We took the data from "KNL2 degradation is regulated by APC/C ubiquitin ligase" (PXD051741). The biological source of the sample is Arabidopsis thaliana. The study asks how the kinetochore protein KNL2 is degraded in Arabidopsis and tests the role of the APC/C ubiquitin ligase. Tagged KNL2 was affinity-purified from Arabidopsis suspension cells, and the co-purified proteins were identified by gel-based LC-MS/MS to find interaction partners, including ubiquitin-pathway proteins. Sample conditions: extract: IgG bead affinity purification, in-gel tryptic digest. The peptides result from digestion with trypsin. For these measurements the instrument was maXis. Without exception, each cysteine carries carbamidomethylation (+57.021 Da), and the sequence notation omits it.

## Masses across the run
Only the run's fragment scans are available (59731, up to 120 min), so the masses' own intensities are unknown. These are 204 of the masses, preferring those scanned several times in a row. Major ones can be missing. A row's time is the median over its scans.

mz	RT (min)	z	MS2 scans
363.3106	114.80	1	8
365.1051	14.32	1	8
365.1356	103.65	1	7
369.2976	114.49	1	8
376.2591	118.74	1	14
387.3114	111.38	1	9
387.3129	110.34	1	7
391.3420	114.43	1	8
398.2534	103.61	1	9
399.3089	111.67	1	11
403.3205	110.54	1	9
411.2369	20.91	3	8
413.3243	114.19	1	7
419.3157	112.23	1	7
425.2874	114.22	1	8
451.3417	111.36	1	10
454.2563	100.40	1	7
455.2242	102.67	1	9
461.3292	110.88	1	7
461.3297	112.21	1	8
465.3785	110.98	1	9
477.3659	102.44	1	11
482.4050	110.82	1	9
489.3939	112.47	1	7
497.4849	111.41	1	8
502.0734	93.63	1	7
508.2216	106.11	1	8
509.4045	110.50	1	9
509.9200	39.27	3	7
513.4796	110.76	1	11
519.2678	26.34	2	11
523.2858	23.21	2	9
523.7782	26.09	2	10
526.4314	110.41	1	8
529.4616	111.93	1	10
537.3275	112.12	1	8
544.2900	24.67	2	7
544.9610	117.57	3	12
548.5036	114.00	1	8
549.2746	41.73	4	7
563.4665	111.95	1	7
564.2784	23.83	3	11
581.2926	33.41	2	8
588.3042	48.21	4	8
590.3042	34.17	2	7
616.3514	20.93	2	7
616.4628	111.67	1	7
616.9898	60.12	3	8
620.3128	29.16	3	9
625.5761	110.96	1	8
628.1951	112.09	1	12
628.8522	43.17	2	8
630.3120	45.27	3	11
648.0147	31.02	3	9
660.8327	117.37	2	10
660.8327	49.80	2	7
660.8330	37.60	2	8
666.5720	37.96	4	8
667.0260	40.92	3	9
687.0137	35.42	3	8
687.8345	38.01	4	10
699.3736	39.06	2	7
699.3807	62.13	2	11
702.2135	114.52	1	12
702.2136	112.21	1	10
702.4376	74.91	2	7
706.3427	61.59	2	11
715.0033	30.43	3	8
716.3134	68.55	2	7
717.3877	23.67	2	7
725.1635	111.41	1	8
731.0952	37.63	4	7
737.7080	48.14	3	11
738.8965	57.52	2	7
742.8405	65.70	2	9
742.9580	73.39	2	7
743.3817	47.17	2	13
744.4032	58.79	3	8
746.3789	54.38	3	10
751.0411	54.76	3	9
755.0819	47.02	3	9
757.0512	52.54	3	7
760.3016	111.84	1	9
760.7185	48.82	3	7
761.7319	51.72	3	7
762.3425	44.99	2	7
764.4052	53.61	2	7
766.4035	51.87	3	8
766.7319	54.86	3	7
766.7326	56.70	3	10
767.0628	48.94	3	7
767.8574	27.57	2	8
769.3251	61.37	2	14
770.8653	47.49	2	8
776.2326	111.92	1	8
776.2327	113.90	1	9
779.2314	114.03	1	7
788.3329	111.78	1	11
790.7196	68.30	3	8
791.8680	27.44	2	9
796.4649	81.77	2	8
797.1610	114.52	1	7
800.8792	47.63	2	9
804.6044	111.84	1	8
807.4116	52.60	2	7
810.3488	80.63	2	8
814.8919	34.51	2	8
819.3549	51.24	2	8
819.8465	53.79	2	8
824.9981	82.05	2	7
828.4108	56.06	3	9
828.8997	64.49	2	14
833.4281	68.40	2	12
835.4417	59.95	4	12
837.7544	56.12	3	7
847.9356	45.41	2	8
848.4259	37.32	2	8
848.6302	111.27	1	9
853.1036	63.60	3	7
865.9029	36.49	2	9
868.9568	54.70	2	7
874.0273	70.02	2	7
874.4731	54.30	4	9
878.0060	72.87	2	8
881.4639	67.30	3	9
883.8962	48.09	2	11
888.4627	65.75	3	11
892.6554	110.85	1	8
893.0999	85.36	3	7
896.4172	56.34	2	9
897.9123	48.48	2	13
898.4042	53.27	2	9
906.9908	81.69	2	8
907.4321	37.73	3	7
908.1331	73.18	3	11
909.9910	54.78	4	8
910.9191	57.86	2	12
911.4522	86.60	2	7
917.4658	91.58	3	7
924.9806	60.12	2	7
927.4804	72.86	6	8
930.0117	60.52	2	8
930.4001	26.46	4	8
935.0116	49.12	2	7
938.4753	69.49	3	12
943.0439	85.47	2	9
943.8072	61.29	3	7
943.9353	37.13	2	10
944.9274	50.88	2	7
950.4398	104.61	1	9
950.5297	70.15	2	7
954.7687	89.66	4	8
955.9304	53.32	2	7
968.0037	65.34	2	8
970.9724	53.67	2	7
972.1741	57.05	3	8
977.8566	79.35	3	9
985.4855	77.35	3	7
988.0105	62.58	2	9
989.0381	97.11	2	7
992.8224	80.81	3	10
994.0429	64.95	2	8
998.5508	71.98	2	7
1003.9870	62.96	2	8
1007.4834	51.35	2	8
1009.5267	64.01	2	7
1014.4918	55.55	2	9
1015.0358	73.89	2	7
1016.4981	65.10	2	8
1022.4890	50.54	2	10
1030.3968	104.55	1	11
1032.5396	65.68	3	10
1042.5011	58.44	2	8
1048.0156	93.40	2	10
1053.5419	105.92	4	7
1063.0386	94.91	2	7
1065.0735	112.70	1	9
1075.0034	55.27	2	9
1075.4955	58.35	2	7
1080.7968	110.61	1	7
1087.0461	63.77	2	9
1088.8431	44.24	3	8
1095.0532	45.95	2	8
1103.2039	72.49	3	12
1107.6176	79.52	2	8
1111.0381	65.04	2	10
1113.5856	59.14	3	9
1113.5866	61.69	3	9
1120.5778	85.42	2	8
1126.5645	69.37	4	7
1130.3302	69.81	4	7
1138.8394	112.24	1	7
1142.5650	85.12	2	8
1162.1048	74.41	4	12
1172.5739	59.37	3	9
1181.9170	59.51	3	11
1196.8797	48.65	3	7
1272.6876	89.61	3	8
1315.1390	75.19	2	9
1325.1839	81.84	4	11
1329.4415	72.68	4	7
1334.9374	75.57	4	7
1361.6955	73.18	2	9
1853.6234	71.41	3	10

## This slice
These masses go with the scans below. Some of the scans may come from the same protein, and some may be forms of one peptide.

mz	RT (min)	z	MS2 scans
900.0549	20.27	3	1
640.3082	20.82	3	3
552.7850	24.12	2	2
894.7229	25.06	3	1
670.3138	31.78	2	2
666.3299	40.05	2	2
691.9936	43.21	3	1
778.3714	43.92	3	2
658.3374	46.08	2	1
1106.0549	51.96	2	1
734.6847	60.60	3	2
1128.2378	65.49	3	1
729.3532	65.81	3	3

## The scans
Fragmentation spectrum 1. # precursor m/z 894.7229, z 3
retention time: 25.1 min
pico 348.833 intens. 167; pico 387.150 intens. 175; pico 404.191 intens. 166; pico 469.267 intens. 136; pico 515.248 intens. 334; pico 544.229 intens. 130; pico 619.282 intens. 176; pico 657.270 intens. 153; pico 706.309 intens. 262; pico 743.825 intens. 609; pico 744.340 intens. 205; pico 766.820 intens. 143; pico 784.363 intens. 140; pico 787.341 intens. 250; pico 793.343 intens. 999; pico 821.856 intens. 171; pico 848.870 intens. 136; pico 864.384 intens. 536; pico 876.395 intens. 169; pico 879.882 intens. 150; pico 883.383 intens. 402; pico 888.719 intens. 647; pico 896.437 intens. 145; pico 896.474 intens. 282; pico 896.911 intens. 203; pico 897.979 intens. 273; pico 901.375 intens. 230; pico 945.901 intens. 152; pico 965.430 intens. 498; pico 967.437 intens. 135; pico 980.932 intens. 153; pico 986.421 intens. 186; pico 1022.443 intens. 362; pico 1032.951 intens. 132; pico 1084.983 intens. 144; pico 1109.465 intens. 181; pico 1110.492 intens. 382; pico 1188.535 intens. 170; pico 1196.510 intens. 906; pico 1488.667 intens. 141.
Proposed peptide: VGDDKPMENTVDNASSGTASSSQNDR
Reliability: 99%
Assigned peaks: 387.150 (b4) | 404.191 (y3) | 515.248 (b5) | 544.229 (b10++) | 619.282 (y5) | 706.309 (y6) | 743.825 (b14++) | 787.341 (b15++) | 793.343 (y7) | 821.856 (b16-H2O++) | 848.870 (y17++) | 864.384 (y8) | 888.719 (p-H2O+++) | 901.375 (b18-NH3++) | 965.430 (y9) | 986.421 (b9) | 1022.443 (y10) | 1109.465 (y11) | 1196.510 (y12)

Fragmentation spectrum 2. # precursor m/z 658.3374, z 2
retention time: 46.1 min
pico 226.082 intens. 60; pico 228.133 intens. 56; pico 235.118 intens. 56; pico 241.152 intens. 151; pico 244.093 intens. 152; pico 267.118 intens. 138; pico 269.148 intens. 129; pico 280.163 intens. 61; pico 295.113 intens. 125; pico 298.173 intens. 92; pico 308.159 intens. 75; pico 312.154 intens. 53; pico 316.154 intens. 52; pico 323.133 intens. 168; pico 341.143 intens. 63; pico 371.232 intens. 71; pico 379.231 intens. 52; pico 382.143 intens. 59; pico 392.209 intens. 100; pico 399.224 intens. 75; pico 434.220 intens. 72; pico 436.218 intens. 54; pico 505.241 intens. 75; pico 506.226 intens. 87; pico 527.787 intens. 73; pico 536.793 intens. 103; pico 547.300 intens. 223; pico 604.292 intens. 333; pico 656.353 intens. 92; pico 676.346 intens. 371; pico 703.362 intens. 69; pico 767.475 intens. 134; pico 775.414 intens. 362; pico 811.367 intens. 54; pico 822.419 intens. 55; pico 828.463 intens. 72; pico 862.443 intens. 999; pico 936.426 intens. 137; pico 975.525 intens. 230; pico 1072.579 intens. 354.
Proposed peptide: ENPLSVELMQR
Reliability: 99%
Assigned peaks: 226.082 (b2-H2O) | 244.093 (b2) | 280.163 (PLS-H2O internal) | 298.173 (PLS internal) | 323.133 (b3-H2O) | 341.143 (b3) | 434.220 (y3) | 436.218 (b4-H2O) | 527.787 (y9-H2O++) | 536.793 (y9++) | 547.300 (y4) | 676.346 (y5) | 775.414 (y6) | 862.443 (y7) | 975.525 (y8) | 1072.579 (y9)

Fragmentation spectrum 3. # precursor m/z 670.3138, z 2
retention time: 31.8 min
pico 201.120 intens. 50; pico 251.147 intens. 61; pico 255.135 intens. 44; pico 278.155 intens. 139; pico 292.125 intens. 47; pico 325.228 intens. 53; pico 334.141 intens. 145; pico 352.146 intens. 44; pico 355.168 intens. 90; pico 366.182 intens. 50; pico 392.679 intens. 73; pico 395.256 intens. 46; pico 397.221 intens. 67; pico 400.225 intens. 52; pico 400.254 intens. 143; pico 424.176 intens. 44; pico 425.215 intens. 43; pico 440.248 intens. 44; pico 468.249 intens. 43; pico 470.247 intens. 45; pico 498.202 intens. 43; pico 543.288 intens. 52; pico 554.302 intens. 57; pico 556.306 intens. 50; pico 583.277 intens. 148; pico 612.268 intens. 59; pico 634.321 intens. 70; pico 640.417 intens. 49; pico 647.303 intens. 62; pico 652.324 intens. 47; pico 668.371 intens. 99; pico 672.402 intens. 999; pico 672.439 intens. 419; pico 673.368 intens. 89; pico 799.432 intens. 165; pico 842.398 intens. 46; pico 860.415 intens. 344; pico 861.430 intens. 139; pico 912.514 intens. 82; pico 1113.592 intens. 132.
Proposed peptide: TSYQPEGAIDMK
Reliability: 90%
Assigned peaks: 278.155 (y2) | 334.141 (b3-H2O) | 352.146 (b3) | 634.321 (y6) | 842.398 (y8-H2O) | 860.415 (y8)

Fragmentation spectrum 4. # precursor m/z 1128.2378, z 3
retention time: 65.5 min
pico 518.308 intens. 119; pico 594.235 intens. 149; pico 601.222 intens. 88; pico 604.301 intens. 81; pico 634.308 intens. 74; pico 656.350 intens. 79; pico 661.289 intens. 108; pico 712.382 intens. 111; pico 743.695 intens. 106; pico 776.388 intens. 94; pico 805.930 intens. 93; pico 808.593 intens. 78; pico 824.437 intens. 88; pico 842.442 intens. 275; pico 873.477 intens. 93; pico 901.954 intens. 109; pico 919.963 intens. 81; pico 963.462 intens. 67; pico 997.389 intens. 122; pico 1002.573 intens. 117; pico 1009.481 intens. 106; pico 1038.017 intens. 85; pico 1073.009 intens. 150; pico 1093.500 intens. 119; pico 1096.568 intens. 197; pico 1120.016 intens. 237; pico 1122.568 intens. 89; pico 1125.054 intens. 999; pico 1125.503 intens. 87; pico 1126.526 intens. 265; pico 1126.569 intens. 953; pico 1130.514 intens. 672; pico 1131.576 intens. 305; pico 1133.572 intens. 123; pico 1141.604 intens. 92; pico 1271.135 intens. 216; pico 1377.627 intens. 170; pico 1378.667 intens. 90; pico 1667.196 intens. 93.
Proposed peptide: IWSPTASVPSIVAGGSAGPATANVVEVMESNQQK
Reliability: 60%
Assigned peaks: 604.301 (y5) | 656.350 (b6) | 824.437 (b8-H2O) | 842.442 (b8) | 963.462 (y8) | 1073.009 (y22++) | 1122.568 (y23++) | 1271.135 (y26++)

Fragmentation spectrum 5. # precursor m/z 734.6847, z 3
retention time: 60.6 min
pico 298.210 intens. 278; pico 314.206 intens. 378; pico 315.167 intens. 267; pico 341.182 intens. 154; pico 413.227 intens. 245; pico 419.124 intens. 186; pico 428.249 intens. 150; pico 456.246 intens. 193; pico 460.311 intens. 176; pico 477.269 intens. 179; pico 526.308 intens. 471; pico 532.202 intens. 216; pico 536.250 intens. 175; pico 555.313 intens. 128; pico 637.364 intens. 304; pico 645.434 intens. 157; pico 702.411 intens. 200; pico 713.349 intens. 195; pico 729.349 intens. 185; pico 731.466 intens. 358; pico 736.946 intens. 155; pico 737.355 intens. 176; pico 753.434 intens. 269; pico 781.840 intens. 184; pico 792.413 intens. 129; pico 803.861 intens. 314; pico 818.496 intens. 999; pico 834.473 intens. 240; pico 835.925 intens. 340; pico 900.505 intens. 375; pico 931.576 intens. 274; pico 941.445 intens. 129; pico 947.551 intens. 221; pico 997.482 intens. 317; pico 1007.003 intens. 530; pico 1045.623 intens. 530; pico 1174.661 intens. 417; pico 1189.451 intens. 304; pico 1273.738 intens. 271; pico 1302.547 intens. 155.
Proposed peptide: (+42.01)-M(+15.99)DNLSFHDGNIFNLLHTR
Reliability: 99%
Assigned peaks: 315.167 (NLS internal) | 413.227 (y3) | 419.124 (b3) | 526.308 (y4) | 532.202 (b4) | 555.313 (y9-H2O++) | 713.349 (p-CH4SO+++) | 753.434 (y6) | 792.413 (y13++) | 835.925 (y14++) | 900.505 (y7) | 1007.003 (y17++) | 1189.451 (b10) | 1302.547 (b11)

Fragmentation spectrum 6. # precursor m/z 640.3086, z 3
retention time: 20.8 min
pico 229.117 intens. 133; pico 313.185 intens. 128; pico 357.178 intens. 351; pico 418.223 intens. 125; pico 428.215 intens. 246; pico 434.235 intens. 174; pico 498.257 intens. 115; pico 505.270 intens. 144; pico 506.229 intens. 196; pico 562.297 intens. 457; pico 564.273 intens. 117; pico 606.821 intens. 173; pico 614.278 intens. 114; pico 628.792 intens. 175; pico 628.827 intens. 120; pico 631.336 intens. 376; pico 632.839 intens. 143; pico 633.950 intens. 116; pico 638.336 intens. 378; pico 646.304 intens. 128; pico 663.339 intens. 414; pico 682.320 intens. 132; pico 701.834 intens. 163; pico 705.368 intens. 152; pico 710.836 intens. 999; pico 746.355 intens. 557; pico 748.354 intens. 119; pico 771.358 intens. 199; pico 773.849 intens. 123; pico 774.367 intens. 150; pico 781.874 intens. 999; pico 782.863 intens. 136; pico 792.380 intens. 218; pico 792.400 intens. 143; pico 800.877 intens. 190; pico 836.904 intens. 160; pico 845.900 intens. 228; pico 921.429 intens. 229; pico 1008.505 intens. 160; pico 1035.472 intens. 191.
Proposed peptide: DLQAAGAEKNEETGAGTTR
Reliability: 99%
Assigned peaks: 229.117 (b2) | 313.185 (LQA internal) | 357.178 (b3) | 428.215 (b4) | 434.235 (y4) | 505.270 (y5) | 562.297 (y6) | 564.273 (b11++) | 628.792 (b12++) | 646.304 (y7-NH3) | 663.339 (y7) | 682.320 (y13++) | 701.834 (y14-H2O++) | 710.836 (y14++) | 746.355 (y15++) | 774.367 (y8-H2O) | 781.874 (y16++) | 792.380 (y8) | 836.904 (y17-H2O++) | 845.900 (y17++) | 921.429 (y9) | 1035.472 (y10)

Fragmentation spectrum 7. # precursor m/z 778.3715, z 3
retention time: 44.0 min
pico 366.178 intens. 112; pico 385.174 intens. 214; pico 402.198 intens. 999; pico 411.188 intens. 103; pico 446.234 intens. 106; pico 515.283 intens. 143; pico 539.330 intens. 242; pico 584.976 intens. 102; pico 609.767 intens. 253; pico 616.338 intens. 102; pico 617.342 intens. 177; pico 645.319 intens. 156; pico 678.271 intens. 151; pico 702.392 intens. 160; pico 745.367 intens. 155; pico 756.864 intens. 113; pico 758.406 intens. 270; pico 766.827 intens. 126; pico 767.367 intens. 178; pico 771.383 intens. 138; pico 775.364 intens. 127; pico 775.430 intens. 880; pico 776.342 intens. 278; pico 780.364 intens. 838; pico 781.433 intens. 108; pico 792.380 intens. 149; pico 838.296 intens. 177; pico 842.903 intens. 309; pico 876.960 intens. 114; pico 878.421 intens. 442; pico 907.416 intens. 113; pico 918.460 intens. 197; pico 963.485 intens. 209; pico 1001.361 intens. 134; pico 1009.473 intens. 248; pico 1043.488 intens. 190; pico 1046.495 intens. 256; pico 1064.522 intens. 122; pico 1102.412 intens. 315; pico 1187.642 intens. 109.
Proposed peptide: EALDFATAAQHM(+15.99)NPSDADIVAK picked at isotope +2
Reliability: 60%
Assigned peaks: 411.188 (b4-H2O) | 756.864 (y14++) | 792.380 (y15++) | 842.903 (y16++) | 878.421 (y17++) | 1009.473 (y19++)

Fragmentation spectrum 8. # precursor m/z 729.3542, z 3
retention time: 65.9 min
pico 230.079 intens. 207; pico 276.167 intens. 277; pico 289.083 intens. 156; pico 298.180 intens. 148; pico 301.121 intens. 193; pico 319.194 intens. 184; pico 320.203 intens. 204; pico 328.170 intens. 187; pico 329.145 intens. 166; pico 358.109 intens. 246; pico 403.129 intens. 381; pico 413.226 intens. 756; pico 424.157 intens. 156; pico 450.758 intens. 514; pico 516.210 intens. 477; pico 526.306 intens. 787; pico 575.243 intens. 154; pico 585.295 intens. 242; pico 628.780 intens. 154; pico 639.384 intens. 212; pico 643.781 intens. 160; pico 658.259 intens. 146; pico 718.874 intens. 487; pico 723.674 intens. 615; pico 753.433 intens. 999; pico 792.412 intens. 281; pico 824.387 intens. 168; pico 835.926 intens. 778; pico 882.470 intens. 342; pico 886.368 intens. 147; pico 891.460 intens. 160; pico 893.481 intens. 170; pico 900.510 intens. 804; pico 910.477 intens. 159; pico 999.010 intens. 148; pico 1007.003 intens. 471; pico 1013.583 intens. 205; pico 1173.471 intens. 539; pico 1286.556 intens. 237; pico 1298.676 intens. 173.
Compared with scan 5, the neutral mass is about 15.99 Da lighter. Recurring here: scan 5's y3, y4, y6, y7, y13++, y14++ and y17++. Shifted by that mass: scan 5's b3 to 403.129, b4 to 516.210, b10 to 1173.471, b11 to 1286.556.
Proposed peptide: (+42.01)-MDNLSFHDGNIFNLLHTR
Reliability: 99%
Assigned peaks: 230.079 (DN internal) | 276.167 (y2) | 289.083 (b2) | 320.203 (y5++) | 403.129 (b3) | 413.226 (y3) | 424.157 (HDGN internal) | 450.758 (y7++) | 516.210 (b4) | 526.306 (y4) | 639.384 (y5) | 643.781 (b11++) | 718.874 (y12++) | 723.674 (p-NH3+++) | 753.433 (y6) | 792.412 (y13++) | 835.926 (y14++) | 900.510 (y7) | 1007.003 (y17++) | 1013.583 (y8) | 1173.471 (b10) | 1286.556 (b11)

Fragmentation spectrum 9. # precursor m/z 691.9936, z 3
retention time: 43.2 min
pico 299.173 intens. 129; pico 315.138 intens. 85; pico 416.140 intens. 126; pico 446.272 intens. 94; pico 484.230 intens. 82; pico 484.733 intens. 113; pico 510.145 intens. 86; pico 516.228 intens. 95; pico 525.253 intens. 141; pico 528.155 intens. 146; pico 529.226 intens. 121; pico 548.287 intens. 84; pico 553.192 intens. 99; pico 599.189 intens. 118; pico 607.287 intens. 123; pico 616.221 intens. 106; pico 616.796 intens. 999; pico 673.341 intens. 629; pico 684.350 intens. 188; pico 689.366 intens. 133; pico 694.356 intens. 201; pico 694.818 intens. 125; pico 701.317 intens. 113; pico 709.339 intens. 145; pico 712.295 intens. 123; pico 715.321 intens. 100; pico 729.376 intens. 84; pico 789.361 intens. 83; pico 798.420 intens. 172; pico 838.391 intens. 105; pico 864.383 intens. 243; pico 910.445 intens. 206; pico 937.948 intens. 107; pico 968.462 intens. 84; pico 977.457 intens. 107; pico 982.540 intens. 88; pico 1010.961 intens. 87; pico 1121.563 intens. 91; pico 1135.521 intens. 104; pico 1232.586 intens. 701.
Proposed peptide: AEDDNAIIPSALYQCHTR
Reliability: 90%
Assigned peaks: 299.173 (NAI internal) | 416.140 (DDNA internal) | 528.155 (b5-NH3) | 599.189 (b6-NH3) | 616.221 (b6) | 616.796 (y10++) | 673.341 (y11++) | 701.317 (y5) | 864.383 (y6) | 977.457 (y7) | 1135.521 (y9) | 1232.586 (y10)

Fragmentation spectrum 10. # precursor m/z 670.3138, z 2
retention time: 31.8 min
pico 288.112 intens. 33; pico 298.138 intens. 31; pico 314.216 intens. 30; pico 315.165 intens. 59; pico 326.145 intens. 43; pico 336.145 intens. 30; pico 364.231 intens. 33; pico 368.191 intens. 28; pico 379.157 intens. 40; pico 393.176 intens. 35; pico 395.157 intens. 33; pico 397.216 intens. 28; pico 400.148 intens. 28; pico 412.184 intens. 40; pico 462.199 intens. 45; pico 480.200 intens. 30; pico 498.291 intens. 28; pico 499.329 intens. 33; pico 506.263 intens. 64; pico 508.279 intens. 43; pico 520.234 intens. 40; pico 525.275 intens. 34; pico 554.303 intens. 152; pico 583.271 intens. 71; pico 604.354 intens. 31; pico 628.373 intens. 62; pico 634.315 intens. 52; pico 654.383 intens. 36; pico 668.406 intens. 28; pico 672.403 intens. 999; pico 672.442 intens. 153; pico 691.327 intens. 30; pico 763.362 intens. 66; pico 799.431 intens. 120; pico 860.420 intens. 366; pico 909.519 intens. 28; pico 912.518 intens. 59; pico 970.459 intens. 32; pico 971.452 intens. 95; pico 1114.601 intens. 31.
Proposed peptide: TSYQPEGAIDMK
Reliability: 90%
Assigned peaks: 379.157 (SYQ internal) | 393.176 (y3) | 462.199 (b4-H2O) | 480.200 (b4) | 506.263 (y4) | 583.271 (PEGAID internal) | 634.315 (y6) | 763.362 (y7) | 860.420 (y8) | 970.459 (y9-H2O) | 971.452 (y9-NH3)

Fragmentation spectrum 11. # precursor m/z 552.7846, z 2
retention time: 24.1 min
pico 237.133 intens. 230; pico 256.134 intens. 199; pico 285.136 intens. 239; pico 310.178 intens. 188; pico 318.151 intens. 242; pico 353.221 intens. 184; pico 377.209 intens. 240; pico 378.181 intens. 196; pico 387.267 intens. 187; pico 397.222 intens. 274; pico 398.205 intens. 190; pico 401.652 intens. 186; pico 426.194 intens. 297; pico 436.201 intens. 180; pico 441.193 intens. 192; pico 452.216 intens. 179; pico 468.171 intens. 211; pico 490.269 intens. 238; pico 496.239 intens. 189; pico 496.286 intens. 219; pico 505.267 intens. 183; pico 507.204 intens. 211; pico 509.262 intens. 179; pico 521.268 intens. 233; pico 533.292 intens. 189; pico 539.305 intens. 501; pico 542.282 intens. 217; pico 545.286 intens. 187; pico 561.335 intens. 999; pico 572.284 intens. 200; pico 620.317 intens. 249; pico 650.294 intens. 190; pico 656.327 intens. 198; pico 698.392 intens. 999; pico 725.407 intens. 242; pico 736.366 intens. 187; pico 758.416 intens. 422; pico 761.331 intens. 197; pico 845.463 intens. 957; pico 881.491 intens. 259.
Proposed peptide: MQFHSSLVR
Reliability: 99%
Assigned peaks: 387.267 (y3) | 561.335 (y5) | 698.392 (y6) | 845.463 (y7)

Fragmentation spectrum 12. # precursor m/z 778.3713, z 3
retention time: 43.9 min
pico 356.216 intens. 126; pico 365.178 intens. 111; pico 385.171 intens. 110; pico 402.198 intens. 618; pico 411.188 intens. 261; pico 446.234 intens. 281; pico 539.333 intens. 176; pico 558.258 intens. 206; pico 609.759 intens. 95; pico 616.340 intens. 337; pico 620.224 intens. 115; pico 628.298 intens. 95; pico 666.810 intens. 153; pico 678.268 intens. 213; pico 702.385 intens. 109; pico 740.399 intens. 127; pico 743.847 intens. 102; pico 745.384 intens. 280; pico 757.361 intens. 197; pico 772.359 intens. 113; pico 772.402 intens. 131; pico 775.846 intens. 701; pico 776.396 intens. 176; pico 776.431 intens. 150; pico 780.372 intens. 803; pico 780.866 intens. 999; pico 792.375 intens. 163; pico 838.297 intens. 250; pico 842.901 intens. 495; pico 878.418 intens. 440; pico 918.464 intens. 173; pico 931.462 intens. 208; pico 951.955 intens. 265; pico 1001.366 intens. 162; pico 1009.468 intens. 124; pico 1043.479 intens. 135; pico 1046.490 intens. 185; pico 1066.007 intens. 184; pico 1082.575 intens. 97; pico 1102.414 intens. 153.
Proposed peptide: EALDFATAAQHM(+15.99)NPSDADIVAK picked at isotope +2
Reliability: 85%
Assigned peaks: 411.188 (b4-H2O) | 558.258 (b5-H2O) | 792.375 (y15++) | 842.901 (y16++) | 878.418 (y17++) | 951.955 (y18++) | 1009.468 (y19++) | 1066.007 (y20++)

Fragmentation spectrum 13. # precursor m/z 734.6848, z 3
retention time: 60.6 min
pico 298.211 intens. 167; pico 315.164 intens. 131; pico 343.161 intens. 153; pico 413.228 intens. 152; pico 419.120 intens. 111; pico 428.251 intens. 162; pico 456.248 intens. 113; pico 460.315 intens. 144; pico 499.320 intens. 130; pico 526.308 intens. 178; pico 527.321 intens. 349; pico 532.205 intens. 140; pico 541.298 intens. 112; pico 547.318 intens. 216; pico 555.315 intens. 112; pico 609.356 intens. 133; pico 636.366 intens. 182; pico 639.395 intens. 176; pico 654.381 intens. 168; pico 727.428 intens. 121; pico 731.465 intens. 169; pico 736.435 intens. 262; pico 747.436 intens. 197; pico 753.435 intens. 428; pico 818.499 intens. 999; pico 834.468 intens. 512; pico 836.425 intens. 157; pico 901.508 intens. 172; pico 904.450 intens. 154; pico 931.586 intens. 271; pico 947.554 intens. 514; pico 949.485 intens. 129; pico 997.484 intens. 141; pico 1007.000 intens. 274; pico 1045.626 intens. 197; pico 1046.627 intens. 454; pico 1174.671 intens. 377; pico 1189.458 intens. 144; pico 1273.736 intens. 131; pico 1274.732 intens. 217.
The same precursor as scan 5 and at about the same time. Recurring here: that scan's b3, b4, b10, y3, y4, y6 and y17++.
Proposed peptide: (+42.01)-M(+15.99)DNLSFHDGNIFNLLHTR
Reliability: 99%
Assigned peaks: 315.164 (NLS internal) | 343.161 (DNL internal) | 413.228 (y3) | 419.120 (b3) | 526.308 (y4) | 532.205 (b4) | 555.315 (y9-H2O++) | 639.395 (y5) | 753.435 (y6) | 949.485 (y16++) | 1007.000 (y17++) | 1189.458 (b10)

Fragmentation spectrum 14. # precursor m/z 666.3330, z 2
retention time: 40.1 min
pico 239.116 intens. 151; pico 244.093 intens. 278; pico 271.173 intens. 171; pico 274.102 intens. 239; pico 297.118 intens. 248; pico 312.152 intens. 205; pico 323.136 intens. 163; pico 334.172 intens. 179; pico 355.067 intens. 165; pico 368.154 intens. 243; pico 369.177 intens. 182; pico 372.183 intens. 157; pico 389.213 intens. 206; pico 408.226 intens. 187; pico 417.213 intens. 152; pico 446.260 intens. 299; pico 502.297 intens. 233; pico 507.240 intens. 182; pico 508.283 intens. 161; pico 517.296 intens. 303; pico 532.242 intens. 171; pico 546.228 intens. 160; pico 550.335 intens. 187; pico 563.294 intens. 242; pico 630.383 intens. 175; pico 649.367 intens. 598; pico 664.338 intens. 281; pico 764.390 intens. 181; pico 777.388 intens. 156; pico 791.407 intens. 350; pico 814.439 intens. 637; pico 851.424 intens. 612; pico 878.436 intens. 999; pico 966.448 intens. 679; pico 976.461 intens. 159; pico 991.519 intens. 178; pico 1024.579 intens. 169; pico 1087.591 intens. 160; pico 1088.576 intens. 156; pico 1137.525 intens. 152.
Against scan 2, this peptide measures about 15.99 Da heavier. Shared peaks include that scan's b2. Moved by the same mass: that scan's y4 to 563.294, y6 to 791.407, y7 to 878.436, y8 to 991.519, y9 to 1088.576.
Proposed peptide: ENPLSVELM(+15.99)QR
Reliability: 99%
Assigned peaks: 244.093 (b2) | 323.136 (b3-H2O) | 563.294 (y4) | 791.407 (y6) | 814.439 (y7-CH4SO) | 878.436 (y7) | 991.519 (y8) | 1024.579 (y9-CH4SO) | 1088.576 (y9)

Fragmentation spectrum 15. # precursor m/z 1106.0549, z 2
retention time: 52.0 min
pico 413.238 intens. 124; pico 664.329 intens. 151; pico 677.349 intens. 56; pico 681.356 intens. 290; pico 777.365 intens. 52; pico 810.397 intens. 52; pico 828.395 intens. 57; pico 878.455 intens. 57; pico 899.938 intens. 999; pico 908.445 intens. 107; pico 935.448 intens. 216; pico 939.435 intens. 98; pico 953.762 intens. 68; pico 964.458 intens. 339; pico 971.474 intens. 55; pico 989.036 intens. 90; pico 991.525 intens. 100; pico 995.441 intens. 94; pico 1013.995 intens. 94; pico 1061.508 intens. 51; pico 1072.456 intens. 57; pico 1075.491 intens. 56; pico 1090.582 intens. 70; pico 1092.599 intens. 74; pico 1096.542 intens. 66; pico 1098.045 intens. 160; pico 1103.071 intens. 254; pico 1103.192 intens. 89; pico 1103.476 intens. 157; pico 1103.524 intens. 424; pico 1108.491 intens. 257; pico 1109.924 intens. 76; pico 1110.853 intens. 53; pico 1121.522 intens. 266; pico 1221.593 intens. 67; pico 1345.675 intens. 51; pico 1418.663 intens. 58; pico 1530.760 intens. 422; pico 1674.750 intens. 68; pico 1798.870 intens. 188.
Proposed peptide: LAVEPGNPNVVWSASEDGTLR
Reliability: 90%
Assigned peaks: 413.238 (b4) | 664.329 (b7-NH3) | 681.356 (b7) | 777.365 (y7) | 899.938 (y17++) | 935.448 (y9) | 964.458 (y18++) | 991.525 (b10) | 1013.995 (y19++) | 1090.582 (b11) | 1121.522 (y10) | 1345.675 (b13-H2O) | 1530.760 (y14) | 1798.870 (y17)

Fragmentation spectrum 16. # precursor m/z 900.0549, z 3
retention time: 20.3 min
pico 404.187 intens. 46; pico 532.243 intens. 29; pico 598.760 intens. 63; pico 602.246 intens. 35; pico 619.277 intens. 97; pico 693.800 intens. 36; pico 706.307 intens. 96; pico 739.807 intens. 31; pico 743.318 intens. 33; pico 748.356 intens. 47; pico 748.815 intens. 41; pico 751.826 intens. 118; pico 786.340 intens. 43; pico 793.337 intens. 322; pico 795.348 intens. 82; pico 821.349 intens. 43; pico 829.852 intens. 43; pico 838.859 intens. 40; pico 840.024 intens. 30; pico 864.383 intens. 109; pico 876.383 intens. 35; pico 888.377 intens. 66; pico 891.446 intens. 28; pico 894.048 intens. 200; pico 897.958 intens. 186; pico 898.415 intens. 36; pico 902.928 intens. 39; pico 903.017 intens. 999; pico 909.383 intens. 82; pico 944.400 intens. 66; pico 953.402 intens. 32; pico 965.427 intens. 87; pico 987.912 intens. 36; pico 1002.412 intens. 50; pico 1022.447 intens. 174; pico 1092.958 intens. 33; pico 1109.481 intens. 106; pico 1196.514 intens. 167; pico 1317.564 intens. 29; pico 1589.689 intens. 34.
Relative to scan 1, this peptide measures about 16.00 Da heavier. The peaks in common include that scan's y5, y6, y7, y8, y9, y10, y11 and y12. Shifted by that mass, divided by the ion's charge: that scan's b9 to 1002.412, b14++ to 751.826, b15++ to 795.348.
Proposed peptide: VGDDKPM(+15.99)ENTVDNASSGTASSSQNDR
Reliability: 99%
Assigned peaks: 404.187 (y3) | 532.243 (y4) | 598.760 (y12++) | 602.246 (y5-NH3) | 619.277 (y5) | 706.307 (y6) | 739.807 (y15-H2O++) | 743.318 (b14-NH3++) | 748.815 (y15++) | 751.826 (b14++) | 786.340 (b15-H2O++) | 793.337 (y7) | 795.348 (b15++) | 829.852 (b16-H2O++) | 838.859 (b16++) | 864.383 (y8) | 888.377 (b8) | 894.048 (p-H2O+++) | 909.383 (b18-NH3++) | 944.400 (b19-H2O++) | 953.402 (b19++) | 965.427 (y9) | 987.912 (b20-H2O++) | 1002.412 (b9) | 1022.447 (y10) | 1109.481 (y11) | 1196.514 (y12) | 1317.564 (b12) | 1589.689 (b15)

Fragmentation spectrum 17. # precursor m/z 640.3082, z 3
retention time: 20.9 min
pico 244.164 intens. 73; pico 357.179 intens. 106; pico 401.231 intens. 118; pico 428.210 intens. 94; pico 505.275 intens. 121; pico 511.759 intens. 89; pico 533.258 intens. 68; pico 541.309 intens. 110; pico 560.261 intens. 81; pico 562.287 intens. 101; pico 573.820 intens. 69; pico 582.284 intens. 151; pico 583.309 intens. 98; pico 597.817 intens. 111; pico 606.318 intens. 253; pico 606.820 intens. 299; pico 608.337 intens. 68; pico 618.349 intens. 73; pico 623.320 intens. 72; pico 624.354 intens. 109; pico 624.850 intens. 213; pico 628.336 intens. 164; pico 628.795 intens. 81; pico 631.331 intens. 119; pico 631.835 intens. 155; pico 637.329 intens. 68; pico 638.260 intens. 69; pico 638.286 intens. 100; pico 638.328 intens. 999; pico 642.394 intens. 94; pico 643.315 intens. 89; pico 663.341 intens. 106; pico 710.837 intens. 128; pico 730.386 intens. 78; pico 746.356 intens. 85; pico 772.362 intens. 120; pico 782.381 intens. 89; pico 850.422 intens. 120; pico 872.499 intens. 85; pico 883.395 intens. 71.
Same precursor as scan 6 and at about the same time. Recurring here: that scan's b3, b4, b12++, y5, y6, y7, y14++ and y15++.
Proposed peptide: DLQAAGAEKNEETGAGTTR
Reliability: 90%
Assigned peaks: 357.179 (b3) | 428.210 (b4) | 505.275 (y5) | 562.287 (y6) | 582.284 (y11++) | 628.795 (b12++) | 638.286 (y12-NH3++) | 663.341 (y7) | 710.837 (y14++) | 746.356 (y15++)

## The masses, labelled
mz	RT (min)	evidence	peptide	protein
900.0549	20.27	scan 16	VGDDKPM(+15.99)ENTVDNASSGTASSSQNDR	ASG2
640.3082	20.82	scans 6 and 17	DLQAAGAEKNEETGAGTTR	ASG2
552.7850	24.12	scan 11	MQFHSSLVR	ASG2
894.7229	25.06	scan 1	VGDDKPMENTVDNASSGTASSSQNDR	ASG2
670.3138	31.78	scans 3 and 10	TSYQPEGAIDMK	ASG2
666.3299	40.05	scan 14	ENPLSVELM(+15.99)QR	ASG2
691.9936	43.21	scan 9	AEDDNAIIPSALYQCHTR	ASG2
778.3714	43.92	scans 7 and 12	EALDFATAAQHM(+15.99)NPSDADIVAK picked at isotope +2	ASG2
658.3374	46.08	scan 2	ENPLSVELMQR	ASG2
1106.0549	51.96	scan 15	LAVEPGNPNVVWSASEDGTLR	ASG2
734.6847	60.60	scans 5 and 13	(+42.01)-M(+15.99)DNLSFHDGNIFNLLHTR	ASG2
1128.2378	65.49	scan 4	IWSPTASVPSIVAGGSAGPATANVVEVMESNQQK (uncertain)	ASG2, if the peptide is right
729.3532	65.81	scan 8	(+42.01)-MDNLSFHDGNIFNLLHTR	ASG2

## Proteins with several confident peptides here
- Scans 1, 2, 3, 5, 6, 8, 9, 10, 11, 12, 13, 14, 15, 16 and 17: 9 peptides of Protein ALTERED SEED GERMINATION 2 (ASG2, Q94BQ3). These scans cover residues 1-18, 30-38, 131-148, 153-173, 460-481, 488-506, 573-610 and 728-738 of its 757 residues. Scans 4 and 7 may belong here too.